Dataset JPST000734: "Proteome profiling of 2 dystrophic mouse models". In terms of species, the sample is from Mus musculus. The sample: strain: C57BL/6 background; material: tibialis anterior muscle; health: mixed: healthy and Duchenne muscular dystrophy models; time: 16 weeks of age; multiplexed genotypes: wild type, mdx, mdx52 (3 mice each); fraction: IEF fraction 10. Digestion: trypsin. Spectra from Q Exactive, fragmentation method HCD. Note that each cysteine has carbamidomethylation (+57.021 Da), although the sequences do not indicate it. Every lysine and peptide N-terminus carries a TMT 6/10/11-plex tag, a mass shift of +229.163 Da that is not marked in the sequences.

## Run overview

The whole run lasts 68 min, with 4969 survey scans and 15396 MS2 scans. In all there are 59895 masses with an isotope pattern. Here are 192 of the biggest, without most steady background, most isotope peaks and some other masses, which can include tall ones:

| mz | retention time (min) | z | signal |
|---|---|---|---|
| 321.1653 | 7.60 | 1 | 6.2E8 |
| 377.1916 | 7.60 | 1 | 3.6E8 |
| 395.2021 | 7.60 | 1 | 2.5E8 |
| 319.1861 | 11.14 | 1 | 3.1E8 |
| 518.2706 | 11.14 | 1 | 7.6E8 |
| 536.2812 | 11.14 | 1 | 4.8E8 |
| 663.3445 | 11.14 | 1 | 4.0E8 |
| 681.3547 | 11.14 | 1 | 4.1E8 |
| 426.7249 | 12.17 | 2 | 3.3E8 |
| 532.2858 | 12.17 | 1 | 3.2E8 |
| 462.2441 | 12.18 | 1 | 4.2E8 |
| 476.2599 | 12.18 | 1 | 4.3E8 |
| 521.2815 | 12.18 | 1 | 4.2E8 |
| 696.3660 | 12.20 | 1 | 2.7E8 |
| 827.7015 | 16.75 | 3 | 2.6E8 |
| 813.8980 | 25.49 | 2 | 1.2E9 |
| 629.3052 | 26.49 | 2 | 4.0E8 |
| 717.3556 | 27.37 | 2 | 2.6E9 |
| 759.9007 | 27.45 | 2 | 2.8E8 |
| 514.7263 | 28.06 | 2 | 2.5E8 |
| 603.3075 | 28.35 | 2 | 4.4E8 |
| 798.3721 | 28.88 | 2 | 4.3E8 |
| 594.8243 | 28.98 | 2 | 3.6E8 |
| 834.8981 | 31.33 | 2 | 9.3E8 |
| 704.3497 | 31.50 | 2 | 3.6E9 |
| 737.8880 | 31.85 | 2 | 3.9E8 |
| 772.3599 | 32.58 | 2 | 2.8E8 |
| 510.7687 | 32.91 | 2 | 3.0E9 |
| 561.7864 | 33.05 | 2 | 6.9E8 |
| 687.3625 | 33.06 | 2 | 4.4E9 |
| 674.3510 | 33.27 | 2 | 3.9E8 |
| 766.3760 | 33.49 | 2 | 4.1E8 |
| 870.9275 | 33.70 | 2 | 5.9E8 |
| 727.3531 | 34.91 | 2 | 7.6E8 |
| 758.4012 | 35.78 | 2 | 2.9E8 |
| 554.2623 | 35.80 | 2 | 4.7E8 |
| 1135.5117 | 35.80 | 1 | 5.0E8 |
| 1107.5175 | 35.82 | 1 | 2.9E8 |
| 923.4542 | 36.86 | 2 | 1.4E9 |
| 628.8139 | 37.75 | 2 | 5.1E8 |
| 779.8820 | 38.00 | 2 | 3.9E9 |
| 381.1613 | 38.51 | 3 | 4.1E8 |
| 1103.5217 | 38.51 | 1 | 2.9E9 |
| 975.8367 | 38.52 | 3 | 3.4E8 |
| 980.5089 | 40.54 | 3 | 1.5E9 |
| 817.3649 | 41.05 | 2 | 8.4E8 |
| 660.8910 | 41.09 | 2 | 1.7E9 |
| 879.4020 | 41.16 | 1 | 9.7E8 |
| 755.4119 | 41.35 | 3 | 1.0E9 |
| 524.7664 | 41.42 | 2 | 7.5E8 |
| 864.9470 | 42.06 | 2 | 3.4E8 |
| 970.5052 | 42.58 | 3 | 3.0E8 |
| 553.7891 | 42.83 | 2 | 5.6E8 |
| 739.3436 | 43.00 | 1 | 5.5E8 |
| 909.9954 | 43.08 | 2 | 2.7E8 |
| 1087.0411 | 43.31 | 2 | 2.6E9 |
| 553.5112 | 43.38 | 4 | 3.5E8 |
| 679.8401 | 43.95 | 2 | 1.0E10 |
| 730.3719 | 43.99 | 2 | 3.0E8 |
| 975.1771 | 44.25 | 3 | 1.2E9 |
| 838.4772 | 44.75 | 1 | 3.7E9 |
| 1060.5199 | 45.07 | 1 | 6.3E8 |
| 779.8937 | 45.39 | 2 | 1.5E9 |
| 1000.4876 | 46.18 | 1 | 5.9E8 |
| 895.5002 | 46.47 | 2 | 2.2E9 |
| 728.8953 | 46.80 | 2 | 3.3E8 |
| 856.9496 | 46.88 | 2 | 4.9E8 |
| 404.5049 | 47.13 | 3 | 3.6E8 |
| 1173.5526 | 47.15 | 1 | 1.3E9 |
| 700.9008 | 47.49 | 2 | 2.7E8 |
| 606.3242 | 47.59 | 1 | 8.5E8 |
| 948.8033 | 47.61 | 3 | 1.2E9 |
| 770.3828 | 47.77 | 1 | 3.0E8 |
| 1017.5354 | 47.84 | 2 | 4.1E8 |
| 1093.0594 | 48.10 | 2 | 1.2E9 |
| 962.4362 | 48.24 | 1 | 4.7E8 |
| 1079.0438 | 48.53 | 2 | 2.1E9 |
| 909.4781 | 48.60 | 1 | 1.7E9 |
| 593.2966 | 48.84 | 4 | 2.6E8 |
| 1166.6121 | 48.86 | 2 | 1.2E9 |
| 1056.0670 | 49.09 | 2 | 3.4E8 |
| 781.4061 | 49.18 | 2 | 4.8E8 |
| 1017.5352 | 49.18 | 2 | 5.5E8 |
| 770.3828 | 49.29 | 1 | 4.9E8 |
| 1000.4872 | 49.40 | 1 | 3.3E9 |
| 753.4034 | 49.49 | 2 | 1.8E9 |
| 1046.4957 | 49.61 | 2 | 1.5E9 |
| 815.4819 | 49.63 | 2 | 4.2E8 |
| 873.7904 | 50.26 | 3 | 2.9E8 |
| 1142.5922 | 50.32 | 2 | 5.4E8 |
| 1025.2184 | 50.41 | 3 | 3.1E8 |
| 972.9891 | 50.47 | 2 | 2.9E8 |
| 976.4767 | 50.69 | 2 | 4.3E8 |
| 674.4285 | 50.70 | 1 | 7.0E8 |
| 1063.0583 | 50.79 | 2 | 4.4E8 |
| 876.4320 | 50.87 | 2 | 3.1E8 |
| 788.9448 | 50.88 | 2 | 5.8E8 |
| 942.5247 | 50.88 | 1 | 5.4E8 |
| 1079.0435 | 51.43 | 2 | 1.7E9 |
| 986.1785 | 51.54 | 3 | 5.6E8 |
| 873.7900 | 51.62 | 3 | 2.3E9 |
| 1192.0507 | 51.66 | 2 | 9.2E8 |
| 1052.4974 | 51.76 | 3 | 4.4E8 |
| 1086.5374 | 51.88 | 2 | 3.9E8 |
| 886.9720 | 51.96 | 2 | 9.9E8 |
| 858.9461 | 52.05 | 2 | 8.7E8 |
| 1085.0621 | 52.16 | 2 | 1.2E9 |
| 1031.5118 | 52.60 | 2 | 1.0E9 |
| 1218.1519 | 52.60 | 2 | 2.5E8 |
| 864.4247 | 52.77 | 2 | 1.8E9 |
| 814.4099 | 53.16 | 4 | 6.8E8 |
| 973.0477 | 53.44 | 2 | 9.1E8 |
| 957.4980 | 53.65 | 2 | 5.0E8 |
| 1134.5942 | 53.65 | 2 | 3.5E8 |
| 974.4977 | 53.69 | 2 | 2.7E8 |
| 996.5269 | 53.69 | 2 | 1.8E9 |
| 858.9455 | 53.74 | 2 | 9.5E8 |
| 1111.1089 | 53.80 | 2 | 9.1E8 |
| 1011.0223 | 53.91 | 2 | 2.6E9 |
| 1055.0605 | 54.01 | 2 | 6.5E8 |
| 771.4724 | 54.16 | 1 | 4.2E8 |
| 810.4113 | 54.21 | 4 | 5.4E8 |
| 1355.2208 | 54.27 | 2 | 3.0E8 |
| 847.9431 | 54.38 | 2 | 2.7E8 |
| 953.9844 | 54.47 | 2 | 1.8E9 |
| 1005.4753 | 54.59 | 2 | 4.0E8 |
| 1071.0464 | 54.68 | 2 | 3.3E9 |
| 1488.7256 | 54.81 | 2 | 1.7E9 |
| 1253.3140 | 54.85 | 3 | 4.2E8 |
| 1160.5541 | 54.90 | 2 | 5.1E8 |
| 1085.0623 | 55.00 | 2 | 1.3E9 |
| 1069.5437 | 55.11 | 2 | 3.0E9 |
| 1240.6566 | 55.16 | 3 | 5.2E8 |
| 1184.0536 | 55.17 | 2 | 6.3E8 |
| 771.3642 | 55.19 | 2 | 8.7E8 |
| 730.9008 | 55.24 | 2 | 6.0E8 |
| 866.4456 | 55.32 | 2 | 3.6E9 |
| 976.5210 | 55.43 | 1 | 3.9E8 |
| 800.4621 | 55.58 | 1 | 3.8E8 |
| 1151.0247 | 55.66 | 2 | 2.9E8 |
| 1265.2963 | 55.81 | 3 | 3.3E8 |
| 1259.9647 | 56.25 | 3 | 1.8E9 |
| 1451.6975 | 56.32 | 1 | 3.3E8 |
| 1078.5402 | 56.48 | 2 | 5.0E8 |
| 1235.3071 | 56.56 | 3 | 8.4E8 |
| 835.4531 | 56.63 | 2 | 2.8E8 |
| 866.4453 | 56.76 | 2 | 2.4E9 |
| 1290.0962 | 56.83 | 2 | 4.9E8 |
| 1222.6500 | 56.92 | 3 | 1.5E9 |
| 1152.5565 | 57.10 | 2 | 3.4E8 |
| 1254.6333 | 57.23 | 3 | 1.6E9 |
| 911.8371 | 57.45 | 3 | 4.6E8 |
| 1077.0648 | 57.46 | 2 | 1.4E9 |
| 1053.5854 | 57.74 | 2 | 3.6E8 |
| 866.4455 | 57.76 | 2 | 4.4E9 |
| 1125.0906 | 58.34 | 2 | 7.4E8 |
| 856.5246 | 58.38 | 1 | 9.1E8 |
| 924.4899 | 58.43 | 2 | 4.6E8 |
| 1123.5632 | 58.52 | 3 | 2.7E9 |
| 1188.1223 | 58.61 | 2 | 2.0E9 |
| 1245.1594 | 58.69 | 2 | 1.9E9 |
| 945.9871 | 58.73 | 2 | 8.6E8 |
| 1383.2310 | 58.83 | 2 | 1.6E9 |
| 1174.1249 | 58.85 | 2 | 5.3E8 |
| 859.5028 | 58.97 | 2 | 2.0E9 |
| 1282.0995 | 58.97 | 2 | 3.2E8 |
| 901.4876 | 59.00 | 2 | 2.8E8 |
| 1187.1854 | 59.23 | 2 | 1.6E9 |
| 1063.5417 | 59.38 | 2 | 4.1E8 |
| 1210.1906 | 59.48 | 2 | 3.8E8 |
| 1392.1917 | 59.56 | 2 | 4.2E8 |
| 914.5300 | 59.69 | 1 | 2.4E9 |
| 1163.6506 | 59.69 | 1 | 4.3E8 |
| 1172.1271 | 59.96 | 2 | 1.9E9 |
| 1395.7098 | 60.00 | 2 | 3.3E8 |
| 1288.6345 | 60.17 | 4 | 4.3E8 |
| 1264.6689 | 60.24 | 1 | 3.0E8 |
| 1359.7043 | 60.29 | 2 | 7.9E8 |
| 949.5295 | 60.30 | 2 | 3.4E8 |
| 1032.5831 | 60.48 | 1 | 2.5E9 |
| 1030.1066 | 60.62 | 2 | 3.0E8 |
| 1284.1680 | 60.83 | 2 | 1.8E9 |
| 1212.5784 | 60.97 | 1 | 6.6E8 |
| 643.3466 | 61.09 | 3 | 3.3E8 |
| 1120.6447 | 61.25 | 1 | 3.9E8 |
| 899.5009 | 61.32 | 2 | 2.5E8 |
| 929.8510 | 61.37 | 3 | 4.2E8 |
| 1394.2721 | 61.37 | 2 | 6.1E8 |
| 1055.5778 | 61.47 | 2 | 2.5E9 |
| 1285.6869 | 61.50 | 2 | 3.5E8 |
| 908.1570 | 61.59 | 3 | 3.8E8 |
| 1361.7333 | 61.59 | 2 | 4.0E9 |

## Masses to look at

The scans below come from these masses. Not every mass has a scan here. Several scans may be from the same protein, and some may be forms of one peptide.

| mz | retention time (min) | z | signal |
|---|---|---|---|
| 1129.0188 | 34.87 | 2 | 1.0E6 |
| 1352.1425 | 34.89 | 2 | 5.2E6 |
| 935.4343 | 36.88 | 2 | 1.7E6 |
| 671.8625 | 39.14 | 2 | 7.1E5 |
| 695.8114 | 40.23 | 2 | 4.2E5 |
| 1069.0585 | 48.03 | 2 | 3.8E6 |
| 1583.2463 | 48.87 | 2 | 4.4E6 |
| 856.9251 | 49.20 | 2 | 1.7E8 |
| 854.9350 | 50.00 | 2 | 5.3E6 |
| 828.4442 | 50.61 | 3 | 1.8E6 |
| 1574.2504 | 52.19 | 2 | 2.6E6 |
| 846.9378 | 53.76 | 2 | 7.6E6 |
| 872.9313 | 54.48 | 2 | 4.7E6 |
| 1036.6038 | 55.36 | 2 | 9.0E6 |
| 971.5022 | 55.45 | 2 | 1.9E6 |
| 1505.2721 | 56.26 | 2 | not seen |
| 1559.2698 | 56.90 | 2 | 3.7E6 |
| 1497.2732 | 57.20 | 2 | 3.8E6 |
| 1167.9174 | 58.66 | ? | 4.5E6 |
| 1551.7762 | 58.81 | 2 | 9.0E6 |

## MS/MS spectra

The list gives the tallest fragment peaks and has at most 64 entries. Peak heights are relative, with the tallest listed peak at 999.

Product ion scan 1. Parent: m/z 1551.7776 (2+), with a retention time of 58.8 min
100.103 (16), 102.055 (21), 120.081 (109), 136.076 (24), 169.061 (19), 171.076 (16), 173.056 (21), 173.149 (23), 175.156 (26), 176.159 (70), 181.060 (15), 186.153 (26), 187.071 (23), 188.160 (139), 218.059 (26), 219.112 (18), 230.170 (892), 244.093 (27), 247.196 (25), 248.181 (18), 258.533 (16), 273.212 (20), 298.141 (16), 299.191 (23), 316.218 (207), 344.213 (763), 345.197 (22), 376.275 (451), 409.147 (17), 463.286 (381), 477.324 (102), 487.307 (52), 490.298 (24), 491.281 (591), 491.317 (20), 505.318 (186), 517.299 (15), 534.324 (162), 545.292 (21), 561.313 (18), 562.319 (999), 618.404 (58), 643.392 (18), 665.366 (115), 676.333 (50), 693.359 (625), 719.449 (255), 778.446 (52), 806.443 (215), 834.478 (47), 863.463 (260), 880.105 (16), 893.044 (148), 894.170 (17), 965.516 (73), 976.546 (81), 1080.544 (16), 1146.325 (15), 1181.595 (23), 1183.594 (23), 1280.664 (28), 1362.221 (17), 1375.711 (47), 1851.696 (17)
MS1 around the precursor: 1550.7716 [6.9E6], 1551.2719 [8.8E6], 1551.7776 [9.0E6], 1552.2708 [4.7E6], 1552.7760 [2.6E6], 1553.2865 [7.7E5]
Top hit: NFAMIGLGCGEGGEVVVTDMDTIEK isolated at M+2 (confidence 0.99)
Protein: Ubiquitin-like modifier-activating enzyme 1 (Uba1, Q02053)
Peak assignments: 376.275: y1, 505.318: y2, 618.404: y3, 719.449: y4, 834.478: y5, 965.516: y6, 1080.544: y7, 1181.595: y8, 1280.664: y9, 344.213: b1, 491.281: b2, 562.319: b3, 693.359: b4, 806.443: b5, 863.463: b6, 976.546: b7, 487.307: y2-H2O, 545.292: b3-NH3, 676.333: b4-NH3, 316.218: a1, 463.286: a2, 534.324: a3, 665.366: a4, 778.446: a5, 169.061: int(GE-H2O), 187.071: int(GE), 218.059: int(GC), 219.112: int(FA), 244.093: int(GEG), 102.055: immonium E, 120.081: immonium F, 230.170: cleaved tag

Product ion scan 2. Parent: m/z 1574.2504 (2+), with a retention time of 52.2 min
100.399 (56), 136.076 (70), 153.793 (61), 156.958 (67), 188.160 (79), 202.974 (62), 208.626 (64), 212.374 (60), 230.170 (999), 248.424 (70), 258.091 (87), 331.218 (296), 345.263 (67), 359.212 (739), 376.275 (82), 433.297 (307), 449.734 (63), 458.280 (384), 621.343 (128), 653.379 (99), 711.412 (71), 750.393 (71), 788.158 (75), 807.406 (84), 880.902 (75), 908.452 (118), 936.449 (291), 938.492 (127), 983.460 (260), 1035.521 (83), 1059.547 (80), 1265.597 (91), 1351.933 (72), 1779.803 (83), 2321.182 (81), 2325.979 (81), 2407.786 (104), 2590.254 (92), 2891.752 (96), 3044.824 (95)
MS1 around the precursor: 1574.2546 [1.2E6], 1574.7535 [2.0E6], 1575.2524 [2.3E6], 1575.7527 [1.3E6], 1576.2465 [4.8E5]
Top hit: EVYEGEVTELTPCETENPMGGYGK (confidence 0.99)
Protein: RuvB-like 1 (Ruvbl1, P60122)
Peak assignments: 376.275: y1, 433.297: y2, 653.379: y4, 938.492: y7, 359.212: b1, 458.280: b2, 621.343: b3, 750.393: b4, 807.406: b5, 936.449: b6, 1035.521: b7, 1265.597: b9, 331.218: a1, 908.452: a6, 258.091: int(PC), 136.076: immonium Y, 230.170: cleaved tag

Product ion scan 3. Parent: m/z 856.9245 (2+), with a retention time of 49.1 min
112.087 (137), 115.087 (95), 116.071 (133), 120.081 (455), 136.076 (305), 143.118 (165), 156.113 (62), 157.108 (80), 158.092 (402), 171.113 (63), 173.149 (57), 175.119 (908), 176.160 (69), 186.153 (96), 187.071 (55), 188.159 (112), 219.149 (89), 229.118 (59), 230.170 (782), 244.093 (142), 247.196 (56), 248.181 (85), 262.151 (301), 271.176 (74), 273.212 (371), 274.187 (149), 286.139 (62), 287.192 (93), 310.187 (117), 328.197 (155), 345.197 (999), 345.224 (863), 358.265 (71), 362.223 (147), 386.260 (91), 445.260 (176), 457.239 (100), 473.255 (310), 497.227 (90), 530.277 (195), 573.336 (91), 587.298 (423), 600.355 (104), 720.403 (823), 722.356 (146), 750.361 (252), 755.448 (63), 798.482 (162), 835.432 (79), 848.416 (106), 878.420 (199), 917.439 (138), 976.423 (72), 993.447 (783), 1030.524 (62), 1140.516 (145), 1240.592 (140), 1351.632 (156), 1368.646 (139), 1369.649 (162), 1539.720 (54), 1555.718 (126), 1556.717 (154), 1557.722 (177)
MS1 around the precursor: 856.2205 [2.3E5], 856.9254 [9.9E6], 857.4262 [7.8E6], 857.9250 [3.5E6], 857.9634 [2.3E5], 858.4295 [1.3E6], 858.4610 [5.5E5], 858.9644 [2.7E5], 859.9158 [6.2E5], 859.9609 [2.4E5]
Top hit: DTGTYE(-18.01)DFVEGLR (confidence 0.45); alternatively DTGT(-18.01)YEDFVEGLR (confidence 0.20); alternatively DT(-18.01)GTYEDFVEGLR (confidence 0.20)
Protein: Myosin light chain 3 (Myl3, P09542)
Peak assignments, taking the likeliest candidate: 175.119: y1, 345.224: y3, 573.336: y5, 720.403: y6, 835.432: y7, 1368.646: y12, 345.197: b1, 878.420: b6, 993.447: b7, 1140.516: b8, 157.108: y1-H2O, 158.092: y1-NH3, 271.176: y2-NH3, 328.197: y3-NH3, 457.239: y4-NH3, 1351.632: y12-NH3, 848.416: precursor-NH3++, 143.118: int(GL-CO), 171.113: int(GL), 187.071: int(EG), 229.118: int(VE), 286.139: int(VEG), 112.087: immonium R-NH3, 120.081: immonium F, 136.076: immonium Y, 230.170: cleaved tag, 1369.649: y12 M+1

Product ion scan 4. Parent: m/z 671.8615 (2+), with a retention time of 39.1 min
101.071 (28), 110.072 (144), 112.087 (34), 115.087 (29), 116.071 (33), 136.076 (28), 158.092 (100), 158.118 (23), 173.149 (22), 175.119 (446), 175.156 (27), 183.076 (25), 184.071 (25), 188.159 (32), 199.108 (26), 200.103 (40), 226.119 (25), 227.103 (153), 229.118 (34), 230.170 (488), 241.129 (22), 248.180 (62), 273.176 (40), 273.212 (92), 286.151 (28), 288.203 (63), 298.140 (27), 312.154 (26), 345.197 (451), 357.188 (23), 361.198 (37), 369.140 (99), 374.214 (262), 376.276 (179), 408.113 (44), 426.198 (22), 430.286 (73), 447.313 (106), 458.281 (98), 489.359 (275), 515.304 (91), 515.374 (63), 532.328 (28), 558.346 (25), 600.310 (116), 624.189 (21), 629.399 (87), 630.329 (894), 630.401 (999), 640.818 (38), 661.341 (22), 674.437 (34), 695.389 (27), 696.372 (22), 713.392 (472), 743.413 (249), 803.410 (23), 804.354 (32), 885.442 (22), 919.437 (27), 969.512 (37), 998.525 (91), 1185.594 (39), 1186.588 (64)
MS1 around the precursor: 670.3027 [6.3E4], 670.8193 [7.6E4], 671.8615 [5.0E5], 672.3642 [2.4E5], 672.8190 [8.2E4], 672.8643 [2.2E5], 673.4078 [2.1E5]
Top hit: DLGN(+0.98)LPEAQR (confidence 0.99)
Protein: Starch-binding domain-containing protein 1 (Stbd1, Q8C7E7)
Peak assignments: 175.119: y1, 374.214: y3, 600.310: y5, 713.392: y6, 885.442: y8, 998.525: y9, 345.197: b1, 458.281: b2, 515.304: b3, 630.329: b4, 743.413: b5, 969.512: b7, 158.092: y1-NH3, 286.151: y2-NH3, 357.188: y3-NH3, 695.389: y6-H2O, 696.372: y6-NH3, 430.286: a2, 199.108: int(PE-CO), 200.103: int(AQ), 227.103: int(PE), 229.118: int(N(+0.98)L), 298.140: int(PEA), 426.198: int(PEAQ), 101.071: immonium Q, 112.087: immonium R-NH3, 230.170: cleaved tag

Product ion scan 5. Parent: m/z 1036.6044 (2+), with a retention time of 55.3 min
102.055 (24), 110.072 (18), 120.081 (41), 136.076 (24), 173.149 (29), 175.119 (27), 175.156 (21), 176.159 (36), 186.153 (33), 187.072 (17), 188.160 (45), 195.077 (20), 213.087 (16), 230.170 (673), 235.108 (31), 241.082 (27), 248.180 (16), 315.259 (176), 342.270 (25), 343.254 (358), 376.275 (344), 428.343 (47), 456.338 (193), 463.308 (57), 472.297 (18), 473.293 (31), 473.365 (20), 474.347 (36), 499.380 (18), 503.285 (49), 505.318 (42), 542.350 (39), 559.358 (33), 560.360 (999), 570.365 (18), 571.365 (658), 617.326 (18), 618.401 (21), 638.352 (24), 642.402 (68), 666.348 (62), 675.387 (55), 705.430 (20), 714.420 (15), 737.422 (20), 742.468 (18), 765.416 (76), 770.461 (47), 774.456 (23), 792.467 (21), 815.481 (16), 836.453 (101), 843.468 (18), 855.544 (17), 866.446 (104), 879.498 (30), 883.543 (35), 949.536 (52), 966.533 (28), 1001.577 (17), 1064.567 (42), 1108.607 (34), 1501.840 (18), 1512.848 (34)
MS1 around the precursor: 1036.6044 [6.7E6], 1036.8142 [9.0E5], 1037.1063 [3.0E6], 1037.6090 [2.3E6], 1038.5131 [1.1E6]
Top hit: LLDAQLSTGGIVDPSK (confidence 0.99)
Protein: Plectin (Plec, Q9QXS1)
Peak assignments: 376.275: y1, 463.308: y2, 560.360: y3, 675.387: y4, 774.456: y5, 1001.577: y8, 1501.840: y13, 343.254: b1, 456.338: b2, 571.365: b3, 642.402: b4, 770.461: b5, 883.543: b6, 1512.848: b13, 542.350: y3-H2O, 315.259: a1, 428.343: a2, 742.468: a5, 855.544: a6, 187.072: int(DA), 213.087: int(DP), 230.170: cleaved tag

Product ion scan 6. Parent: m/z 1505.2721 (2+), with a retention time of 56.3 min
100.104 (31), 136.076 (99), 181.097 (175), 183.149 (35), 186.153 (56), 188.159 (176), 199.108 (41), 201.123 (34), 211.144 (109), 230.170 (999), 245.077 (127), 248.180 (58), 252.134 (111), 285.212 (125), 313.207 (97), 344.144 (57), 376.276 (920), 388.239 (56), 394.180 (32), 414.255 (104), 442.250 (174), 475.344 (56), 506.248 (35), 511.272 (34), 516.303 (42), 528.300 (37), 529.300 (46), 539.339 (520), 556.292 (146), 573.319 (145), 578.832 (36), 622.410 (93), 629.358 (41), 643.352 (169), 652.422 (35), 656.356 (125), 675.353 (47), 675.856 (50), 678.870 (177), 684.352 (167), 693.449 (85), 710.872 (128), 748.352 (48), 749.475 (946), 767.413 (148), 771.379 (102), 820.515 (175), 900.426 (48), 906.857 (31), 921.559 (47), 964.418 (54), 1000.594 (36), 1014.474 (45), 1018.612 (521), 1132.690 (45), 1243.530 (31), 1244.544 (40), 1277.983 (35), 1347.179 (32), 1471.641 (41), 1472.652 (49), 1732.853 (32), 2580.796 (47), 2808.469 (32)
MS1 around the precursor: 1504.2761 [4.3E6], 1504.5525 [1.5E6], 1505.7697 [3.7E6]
Top hit: M(+15.99)ENQSENNDIDEVIIPTAPLYK isolated at M+2 (confidence 0.90)
Protein: Tumor susceptibility gene 101 protein (Tsg101, Q61187)
Peak assignments: 376.276: y1, 539.339: y2, 652.422: y3, 749.475: y4, 820.515: y5, 921.559: y6, 1018.612: y7, 506.248: b2, 748.352: b4, 964.418: b6, 1000.594: y7-H2O, 442.250: b2-CH4SO, 556.292: b3-CH4SO, 684.352: b4-CH4SO, 771.379: b5-CH4SO, 900.426: b6-CH4SO, 1014.474: b7-CH4SO, 1243.530: b9-CH4SO, 1471.641: b11-CH4SO, 181.097: int(PT-H2O), 183.149: int(IP-CO), 199.108: int(PT), 211.144: int(IP), 245.077: int(DE), 344.144: int(DID), 136.076: immonium Y, 230.170: cleaved tag, 1244.544: b9-CH4SO M+1, 1472.652: b11-CH4SO M+1

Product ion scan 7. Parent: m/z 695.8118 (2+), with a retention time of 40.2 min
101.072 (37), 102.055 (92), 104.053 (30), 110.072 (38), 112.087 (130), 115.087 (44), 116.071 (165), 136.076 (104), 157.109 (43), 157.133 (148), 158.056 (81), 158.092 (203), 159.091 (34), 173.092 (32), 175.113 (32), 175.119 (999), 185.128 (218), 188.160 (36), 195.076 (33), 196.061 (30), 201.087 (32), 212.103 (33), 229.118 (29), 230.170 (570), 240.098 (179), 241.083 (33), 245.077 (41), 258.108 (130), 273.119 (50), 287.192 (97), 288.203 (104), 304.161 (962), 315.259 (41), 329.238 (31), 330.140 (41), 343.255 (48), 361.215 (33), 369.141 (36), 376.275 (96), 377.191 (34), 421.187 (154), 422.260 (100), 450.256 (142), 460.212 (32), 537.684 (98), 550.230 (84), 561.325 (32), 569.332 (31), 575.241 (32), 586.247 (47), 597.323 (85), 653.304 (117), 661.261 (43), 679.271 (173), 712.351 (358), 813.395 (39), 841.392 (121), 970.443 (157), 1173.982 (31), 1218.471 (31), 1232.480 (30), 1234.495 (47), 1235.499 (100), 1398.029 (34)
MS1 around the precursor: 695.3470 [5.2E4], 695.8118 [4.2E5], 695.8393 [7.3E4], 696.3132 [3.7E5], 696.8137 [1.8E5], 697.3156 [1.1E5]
Top hit: GYFDEEMN(+0.98)R (confidence 0.99)
Protein: Plectin (Plec, Q9QXS1)
Peak assignments: 175.119: y1, 421.187: y3, 550.230: y4, 679.271: y5, 287.192: b1, 450.256: b2, 597.323: b3, 712.351: b4, 841.392: b5, 970.443: b6, 157.109: y1-H2O, 158.092: y1-NH3, 273.119: y2-NH3, 661.261: y5-H2O, 422.260: a2, 569.332: a3, 813.395: a5, 245.077: int(DE), 102.055: immonium E, 104.053: immonium M, 112.087: immonium R-NH3, 136.076: immonium Y, 230.170: cleaved tag

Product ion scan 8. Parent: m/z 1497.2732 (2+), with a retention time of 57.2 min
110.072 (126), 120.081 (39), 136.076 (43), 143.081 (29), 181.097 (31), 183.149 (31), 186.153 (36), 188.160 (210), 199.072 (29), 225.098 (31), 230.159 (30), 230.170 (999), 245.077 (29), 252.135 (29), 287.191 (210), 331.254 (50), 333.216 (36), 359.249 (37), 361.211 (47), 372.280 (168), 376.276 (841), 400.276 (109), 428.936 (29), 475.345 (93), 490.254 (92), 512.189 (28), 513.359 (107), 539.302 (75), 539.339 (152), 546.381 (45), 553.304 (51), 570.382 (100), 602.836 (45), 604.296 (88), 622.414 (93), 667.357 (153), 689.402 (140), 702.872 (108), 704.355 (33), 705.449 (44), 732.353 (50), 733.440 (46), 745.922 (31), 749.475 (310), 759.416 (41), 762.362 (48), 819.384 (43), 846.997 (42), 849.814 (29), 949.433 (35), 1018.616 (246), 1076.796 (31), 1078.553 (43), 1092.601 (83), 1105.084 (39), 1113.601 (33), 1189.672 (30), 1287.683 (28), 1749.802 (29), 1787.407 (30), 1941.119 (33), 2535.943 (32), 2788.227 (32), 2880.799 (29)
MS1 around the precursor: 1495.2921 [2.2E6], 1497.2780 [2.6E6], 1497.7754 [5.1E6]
Top hit: MENQSENNDIDEVIIPTAPLYK isolated at M+2 (confidence 0.85)
Protein: Tumor susceptibility gene 101 protein (Tsg101, Q61187)
Peak assignments: 376.276: y1, 539.339: y2, 749.475: y4, 1018.616: y7, 361.211: b1, 490.254: b2, 604.296: b3, 732.353: b4, 819.384: b5, 359.249: y1-NH3, 333.216: a1, 704.355: a4, 136.076: immonium Y, 230.170: cleaved tag

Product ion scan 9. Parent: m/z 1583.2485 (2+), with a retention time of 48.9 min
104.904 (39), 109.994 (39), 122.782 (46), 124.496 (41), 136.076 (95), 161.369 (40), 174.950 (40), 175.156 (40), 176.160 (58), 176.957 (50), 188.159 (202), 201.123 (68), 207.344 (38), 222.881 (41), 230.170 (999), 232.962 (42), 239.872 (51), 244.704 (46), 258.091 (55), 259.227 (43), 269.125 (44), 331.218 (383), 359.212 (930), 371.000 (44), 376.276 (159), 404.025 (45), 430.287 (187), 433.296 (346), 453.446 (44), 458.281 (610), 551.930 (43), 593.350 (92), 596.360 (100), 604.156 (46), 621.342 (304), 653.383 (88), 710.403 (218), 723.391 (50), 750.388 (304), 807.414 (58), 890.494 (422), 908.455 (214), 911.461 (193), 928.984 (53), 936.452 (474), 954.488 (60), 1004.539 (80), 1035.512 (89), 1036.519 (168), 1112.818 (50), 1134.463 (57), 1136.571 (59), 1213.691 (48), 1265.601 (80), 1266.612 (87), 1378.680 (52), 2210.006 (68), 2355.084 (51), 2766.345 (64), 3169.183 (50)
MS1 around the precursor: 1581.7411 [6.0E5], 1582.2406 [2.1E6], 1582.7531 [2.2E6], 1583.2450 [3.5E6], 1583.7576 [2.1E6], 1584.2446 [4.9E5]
Top hit: EVYEGEVTELTPCETENPM(+15.99)GGYGK isolated at M+2 (confidence 0.90); alternatively EVYEGEVTELTPCETENP(+15.99)MGGYGK isolated at M+2 (confidence 0.10)
Protein: RuvB-like 1 (Ruvbl1, P60122)
Peak assignments, taking the likeliest candidate: 376.276: y1, 433.296: y2, 596.360: y3, 653.383: y4, 710.403: y5, 954.488: y7, 359.212: b1, 458.281: b2, 621.342: b3, 750.388: b4, 807.414: b5, 936.452: b6, 1035.512: b7, 1136.571: b8, 1265.601: b9, 1378.680: b10, 2210.006: b17, 890.494: y7-CH4SO, 1004.539: y8-CH4SO, 331.218: a1, 430.287: a2, 593.350: a3, 908.455: a6, 201.123: int(VT), 258.091: int(PC), 136.076: immonium Y, 230.170: cleaved tag, 1036.519: b7 M+1, 1266.612: b9 M+1

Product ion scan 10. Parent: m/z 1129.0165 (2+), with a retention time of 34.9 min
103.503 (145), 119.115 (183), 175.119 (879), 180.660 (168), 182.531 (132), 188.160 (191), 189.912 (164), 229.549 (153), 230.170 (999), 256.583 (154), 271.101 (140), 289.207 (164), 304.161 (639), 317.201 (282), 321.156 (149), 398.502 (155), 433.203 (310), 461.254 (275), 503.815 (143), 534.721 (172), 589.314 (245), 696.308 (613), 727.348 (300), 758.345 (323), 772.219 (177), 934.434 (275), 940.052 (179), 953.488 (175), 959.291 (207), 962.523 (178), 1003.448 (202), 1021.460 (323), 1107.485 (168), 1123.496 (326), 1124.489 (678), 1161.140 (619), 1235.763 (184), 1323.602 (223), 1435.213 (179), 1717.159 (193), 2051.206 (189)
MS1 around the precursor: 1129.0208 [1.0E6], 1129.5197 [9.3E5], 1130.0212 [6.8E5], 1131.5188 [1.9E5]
Top hit: SSGQESESIPEYTAEEER (confidence 0.99)
Protein: Protein prune homolog 2 (Prune2, Q52KR3)
Peak assignments: 175.119: y1, 304.161: y2, 433.203: y3, 1123.496: y9, 1323.602: y11, 317.201: b1, 461.254: b3, 589.314: b4, 934.434: b7, 1021.460: b8, 1003.448: b8-H2O, 289.207: a1, 230.170: cleaved tag

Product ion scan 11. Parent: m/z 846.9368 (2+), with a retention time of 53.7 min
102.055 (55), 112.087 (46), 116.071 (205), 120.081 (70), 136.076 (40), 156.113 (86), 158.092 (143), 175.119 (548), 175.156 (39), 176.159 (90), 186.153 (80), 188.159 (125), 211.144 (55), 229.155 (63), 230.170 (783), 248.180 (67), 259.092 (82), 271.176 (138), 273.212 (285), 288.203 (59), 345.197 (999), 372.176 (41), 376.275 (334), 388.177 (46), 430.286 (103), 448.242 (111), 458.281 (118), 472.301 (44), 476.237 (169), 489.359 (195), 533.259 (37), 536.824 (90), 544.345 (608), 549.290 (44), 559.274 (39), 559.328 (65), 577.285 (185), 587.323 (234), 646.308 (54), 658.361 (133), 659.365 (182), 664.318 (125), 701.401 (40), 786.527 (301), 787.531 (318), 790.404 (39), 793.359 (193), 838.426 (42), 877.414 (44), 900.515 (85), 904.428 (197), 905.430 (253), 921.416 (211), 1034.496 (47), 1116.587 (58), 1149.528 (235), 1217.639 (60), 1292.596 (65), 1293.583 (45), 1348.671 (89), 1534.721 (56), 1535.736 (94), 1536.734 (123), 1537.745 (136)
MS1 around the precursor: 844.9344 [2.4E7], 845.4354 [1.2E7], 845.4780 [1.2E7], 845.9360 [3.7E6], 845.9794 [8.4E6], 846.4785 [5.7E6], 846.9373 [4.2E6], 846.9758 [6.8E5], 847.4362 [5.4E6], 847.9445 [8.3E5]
Top hit: DMTSEQLDE(+14.02)ILR (confidence 0.90)
Protein: Sodium/potassium-transporting ATPase subunit alpha-2 (Atp1a2, Q6PIE5)
Peak assignments: 175.119: y1, 288.203: y2, 544.345: y4, 659.365: y5, 900.515: y7, 1116.587: y9, 1217.639: y10, 1348.671: y11, 345.197: b1, 476.237: b2, 577.285: b3, 664.318: b4, 793.359: b5, 921.416: b6, 1034.496: b7, 1149.528: b8, 1292.596: b9, 158.092: y1-NH3, 271.176: y2-NH3, 559.274: b3-H2O, 646.308: b4-H2O, 448.242: a2, 549.290: a3, 838.426: precursor-NH3++, 259.092: int(DE(+14.02)), 372.176: int(LDE(+14.02)), 102.055: immonium E, 112.087: immonium R-NH3, 230.170: cleaved tag

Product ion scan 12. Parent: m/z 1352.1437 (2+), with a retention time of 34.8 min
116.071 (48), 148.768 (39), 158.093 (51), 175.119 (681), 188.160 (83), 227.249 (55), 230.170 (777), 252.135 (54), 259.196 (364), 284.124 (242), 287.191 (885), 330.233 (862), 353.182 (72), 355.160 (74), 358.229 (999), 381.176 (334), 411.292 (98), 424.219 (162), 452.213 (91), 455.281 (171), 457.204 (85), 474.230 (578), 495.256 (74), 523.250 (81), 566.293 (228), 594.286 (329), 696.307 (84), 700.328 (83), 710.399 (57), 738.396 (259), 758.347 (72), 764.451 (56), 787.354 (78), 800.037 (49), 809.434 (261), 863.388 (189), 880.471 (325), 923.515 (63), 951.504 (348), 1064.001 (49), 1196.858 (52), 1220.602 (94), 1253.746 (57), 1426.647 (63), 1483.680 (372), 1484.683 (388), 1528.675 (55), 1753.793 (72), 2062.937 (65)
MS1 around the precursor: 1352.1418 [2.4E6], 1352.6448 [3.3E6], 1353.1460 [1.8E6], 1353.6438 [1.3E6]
Top hit: GAPPGEAAAPGDGPGGGGSGGLSPEPSDR (confidence 0.90)
Protein: Starch-binding domain-containing protein 1 (Stbd1, Q8C7E7)
Peak assignments: 175.119: y1, 474.230: y4, 700.328: y6, 787.354: y7, 1426.647: y16, 1483.680: y17, 287.191: b1, 358.229: b2, 455.281: b3, 738.396: b6, 809.434: b7, 880.471: b8, 951.504: b9, 1220.602: b12, 158.093: y1-NH3, 457.204: y4-NH3, 259.196: a1, 330.233: a2, 710.399: a6, 923.515: a9, 252.135: int(PPG), 284.124: int(PGE), 355.160: int(PGEA), 381.176: int(PPGE), 452.213: int(PPGEA), 523.250: int(PPGEAA), 230.170: cleaved tag, 1484.683: y17 M+1

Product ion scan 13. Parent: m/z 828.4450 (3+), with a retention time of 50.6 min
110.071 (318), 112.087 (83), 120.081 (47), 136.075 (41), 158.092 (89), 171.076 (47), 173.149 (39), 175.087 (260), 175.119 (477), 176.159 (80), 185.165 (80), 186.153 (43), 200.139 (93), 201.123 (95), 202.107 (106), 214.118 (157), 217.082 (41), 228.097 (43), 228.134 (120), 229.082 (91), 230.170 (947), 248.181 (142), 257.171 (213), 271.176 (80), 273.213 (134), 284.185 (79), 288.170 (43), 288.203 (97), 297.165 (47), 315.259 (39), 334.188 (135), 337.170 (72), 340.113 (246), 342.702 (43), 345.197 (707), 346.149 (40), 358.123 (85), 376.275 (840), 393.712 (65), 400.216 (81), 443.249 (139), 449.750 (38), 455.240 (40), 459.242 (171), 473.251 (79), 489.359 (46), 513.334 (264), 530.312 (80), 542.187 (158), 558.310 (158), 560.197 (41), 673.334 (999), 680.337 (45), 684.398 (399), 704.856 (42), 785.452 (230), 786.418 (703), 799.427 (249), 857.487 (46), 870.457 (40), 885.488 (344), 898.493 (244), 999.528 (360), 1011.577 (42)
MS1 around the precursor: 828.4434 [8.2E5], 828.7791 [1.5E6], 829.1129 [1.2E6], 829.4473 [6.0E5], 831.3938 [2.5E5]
Top hit: N(+0.98)NVDLVNIGSTDIVDGNHK (confidence 0.95)
Protein: Dystrophin (Dmd, P11531)
Peak assignments: 376.275: y1, 513.334: y2, 257.171: y2++, 684.398: y4, 342.702: y4++, 799.427: y5, 400.216: y5++, 898.493: y6, 449.750: y6++, 1011.577: y7, 345.197: b1, 459.242: b2, 558.310: b3, 673.334: b4, 786.418: b5, 885.488: b6, 999.528: b7, 334.188: y4-NH3++, 530.312: a3, 857.487: a6, 200.139: int(NI-CO), 214.118: int(NV), 217.082: int(TD), 228.134: int(NI), 110.071: immonium H, 230.170: cleaved tag

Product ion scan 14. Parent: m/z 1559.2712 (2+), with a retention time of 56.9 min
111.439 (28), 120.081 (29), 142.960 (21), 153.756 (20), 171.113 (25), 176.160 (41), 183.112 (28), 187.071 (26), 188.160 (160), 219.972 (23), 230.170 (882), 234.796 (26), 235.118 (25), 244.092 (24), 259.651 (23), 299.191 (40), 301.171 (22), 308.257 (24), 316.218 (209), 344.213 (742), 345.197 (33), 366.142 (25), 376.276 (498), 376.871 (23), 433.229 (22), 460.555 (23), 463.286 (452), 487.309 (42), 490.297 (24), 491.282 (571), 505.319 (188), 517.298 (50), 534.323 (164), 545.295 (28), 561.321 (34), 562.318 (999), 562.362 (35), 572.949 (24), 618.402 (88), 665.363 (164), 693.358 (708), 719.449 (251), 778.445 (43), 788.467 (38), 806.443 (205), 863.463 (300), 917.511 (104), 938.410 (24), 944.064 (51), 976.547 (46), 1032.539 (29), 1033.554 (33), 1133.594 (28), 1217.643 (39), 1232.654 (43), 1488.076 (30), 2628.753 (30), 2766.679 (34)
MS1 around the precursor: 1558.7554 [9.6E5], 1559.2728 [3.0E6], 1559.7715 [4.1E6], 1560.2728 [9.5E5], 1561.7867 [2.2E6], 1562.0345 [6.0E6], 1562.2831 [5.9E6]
Top hit: NFAMIGLGCGEGGEVVVTDM(+15.99)DTIEK isolated at M+1 (confidence 0.99)
Protein: Ubiquitin-like modifier-activating enzyme 1 (Uba1, Q02053)
Peak assignments: 376.276: y1, 505.319: y2, 618.402: y3, 719.449: y4, 344.213: b1, 491.282: b2, 562.318: b3, 693.358: b4, 806.443: b5, 863.463: b6, 976.547: b7, 487.309: y2-H2O, 917.511: y6-CH4SO, 1032.539: y7-CH4SO, 1133.594: y8-CH4SO, 1232.654: y9-CH4SO, 545.295: b3-NH3, 316.218: a1, 463.286: a2, 534.323: a3, 665.363: a4, 778.445: a5, 171.113: int(IG), 187.071: int(GE), 244.092: int(GEG), 120.081: immonium F, 230.170: cleaved tag

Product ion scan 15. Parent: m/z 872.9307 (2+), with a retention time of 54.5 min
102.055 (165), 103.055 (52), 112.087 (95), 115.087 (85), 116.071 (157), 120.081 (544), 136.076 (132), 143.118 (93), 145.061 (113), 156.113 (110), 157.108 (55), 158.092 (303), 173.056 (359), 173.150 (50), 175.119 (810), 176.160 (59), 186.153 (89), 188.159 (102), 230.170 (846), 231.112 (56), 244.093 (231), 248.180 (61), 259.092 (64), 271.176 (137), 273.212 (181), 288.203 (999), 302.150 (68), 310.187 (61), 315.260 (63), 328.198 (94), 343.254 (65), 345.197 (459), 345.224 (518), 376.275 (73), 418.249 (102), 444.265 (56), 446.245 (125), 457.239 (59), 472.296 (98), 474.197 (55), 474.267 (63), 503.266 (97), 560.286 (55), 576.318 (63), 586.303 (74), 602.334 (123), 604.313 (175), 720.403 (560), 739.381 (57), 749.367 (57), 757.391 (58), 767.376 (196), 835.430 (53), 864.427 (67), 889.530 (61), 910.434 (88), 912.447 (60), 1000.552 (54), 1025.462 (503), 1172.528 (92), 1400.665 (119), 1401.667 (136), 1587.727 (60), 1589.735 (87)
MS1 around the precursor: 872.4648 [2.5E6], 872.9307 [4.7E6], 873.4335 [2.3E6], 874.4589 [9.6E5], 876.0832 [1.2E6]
Top hit: DTGTYE(+14.02)DFVEGLR (confidence 0.90)
Protein: Myosin light chain 3 (Myl3, P09542)
Peak assignments: 175.119: y1, 288.203: y2, 345.224: y3, 474.267: y4, 720.403: y6, 835.430: y7, 345.197: b1, 446.245: b2, 503.266: b3, 604.313: b4, 767.376: b5, 910.434: b6, 1025.462: b7, 1172.528: b8, 157.108: y1-H2O, 158.092: y1-NH3, 271.176: y2-NH3, 328.198: y3-NH3, 457.239: y4-NH3, 586.303: b4-H2O, 749.367: b5-H2O, 418.249: a2, 576.318: a4, 739.381: a5, 259.092: int(E(+14.02)D), 102.055: immonium E, 112.087: immonium R-NH3, 120.081: immonium F, 136.076: immonium Y, 230.170: cleaved tag

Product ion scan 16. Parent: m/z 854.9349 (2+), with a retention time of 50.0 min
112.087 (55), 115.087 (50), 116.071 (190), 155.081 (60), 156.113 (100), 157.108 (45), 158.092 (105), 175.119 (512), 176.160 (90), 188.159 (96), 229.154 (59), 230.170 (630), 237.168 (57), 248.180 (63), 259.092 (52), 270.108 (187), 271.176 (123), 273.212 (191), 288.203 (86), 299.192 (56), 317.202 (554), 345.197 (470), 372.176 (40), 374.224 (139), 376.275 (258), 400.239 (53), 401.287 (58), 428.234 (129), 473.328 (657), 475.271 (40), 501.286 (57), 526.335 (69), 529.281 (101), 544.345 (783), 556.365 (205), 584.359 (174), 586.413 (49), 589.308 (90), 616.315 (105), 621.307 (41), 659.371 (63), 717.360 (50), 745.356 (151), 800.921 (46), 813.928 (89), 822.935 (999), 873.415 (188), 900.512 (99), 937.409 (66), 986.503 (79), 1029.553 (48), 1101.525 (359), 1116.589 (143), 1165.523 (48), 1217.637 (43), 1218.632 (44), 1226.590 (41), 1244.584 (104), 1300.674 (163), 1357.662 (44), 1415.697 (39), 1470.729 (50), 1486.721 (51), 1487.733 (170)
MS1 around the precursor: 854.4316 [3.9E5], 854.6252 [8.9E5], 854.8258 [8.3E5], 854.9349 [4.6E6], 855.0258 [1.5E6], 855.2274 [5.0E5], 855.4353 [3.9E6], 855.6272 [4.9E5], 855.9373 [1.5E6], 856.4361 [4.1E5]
Against scan 11, the neutral mass is about 16.00 Da heavier. Shared peaks include that scan's b1, y1, y2, y4, y5, y7, y9 and y10. Moved by the same mass: scan 11's b6 to 937.409, b8 to 1165.523.
Top hit: DM(+15.99)TSEQLDE(+14.02)ILR (confidence 0.90)
Protein: Sodium/potassium-transporting ATPase subunit alpha-2 (Atp1a2, Q6PIE5)
Peak assignments: 175.119: y1, 288.203: y2, 401.287: y3, 544.345: y4, 659.371: y5, 900.512: y7, 1029.553: y8, 1116.589: y9, 1217.637: y10, 345.197: b1, 937.409: b6, 1165.523: b8, 157.108: y1-H2O, 158.092: y1-NH3, 271.176: y2-NH3, 526.335: y4-H2O, 1300.674: y11-CH4SO, 428.234: b2-CH4SO, 529.281: b3-CH4SO, 616.315: b4-CH4SO, 745.356: b5-CH4SO, 873.415: b6-CH4SO, 986.503: b7-CH4SO, 1101.525: b8-CH4SO, 1244.584: b9-CH4SO, 1357.662: b10-CH4SO, 317.202: a1, 822.935: precursor-CH4SO++, 372.176: int(LDE(+14.02)), 112.087: immonium R-NH3, 230.170: cleaved tag, 1218.632: y10 M+1

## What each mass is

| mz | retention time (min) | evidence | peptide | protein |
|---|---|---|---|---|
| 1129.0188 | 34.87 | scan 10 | SSGQESESIPEYTAEEER | Prune2 |
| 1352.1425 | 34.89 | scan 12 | GAPPGEAAAPGDGPGGGGSGGLSPEPSDR | Stbd1 |
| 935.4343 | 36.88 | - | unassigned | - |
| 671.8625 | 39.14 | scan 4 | DLGN(+0.98)LPEAQR | Stbd1 |
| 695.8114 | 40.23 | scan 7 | GYFDEEMN(+0.98)R | Plec |
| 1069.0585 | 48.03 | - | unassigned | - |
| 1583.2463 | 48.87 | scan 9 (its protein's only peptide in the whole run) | EVYEGEVTELTPCETENPM(+15.99)GGYGK isolated at M+2 (site uncertain) | Ruvbl1 (rests on one peptide) |
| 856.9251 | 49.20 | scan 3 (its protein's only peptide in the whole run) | DTGTYE(-18.01)DFVEGLR (site uncertain) | Myl3 (rests on one peptide) |
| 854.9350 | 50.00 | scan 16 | DM(+15.99)TSEQLDE(+14.02)ILR | Atp1a2 |
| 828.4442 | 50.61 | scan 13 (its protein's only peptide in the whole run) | N(+0.98)NVDLVNIGSTDIVDGNHK | Dmd (rests on one peptide) |
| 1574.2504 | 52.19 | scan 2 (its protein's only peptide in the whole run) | EVYEGEVTELTPCETENPMGGYGK | Ruvbl1 (rests on one peptide) |
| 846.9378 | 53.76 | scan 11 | DMTSEQLDE(+14.02)ILR | Atp1a2 |
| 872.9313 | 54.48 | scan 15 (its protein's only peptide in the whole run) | DTGTYE(+14.02)DFVEGLR | Myl3 (rests on one peptide) |
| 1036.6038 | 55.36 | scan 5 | LLDAQLSTGGIVDPSK | Plec |
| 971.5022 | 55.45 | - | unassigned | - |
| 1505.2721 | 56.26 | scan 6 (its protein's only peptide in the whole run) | M(+15.99)ENQSENNDIDEVIIPTAPLYK isolated at M+2 | Tsg101 (rests on one peptide) |
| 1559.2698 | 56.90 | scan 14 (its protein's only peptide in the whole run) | NFAMIGLGCGEGGEVVVTDM(+15.99)DTIEK isolated at M+1 | Uba1 (rests on one peptide) |
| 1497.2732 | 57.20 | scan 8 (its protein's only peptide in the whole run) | MENQSENNDIDEVIIPTAPLYK isolated at M+2 | Tsg101 (rests on one peptide) |
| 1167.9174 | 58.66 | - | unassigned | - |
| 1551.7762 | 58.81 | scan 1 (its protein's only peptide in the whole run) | NFAMIGLGCGEGGEVVVTDMDTIEK isolated at M+2 | Uba1 (rests on one peptide) |

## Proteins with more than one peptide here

- Scans 4 and 12: 2 peptides of Starch-binding domain-containing protein 1 (Stbd1, Q8C7E7). These scans cover residues 42-70 and 92-101 of its 338 residues.
- Scans 5 and 7: 2 peptides of Plectin (Plec, Q9QXS1). These scans cover residues 2977-2985 and 3277-3292 of its 4691 residues.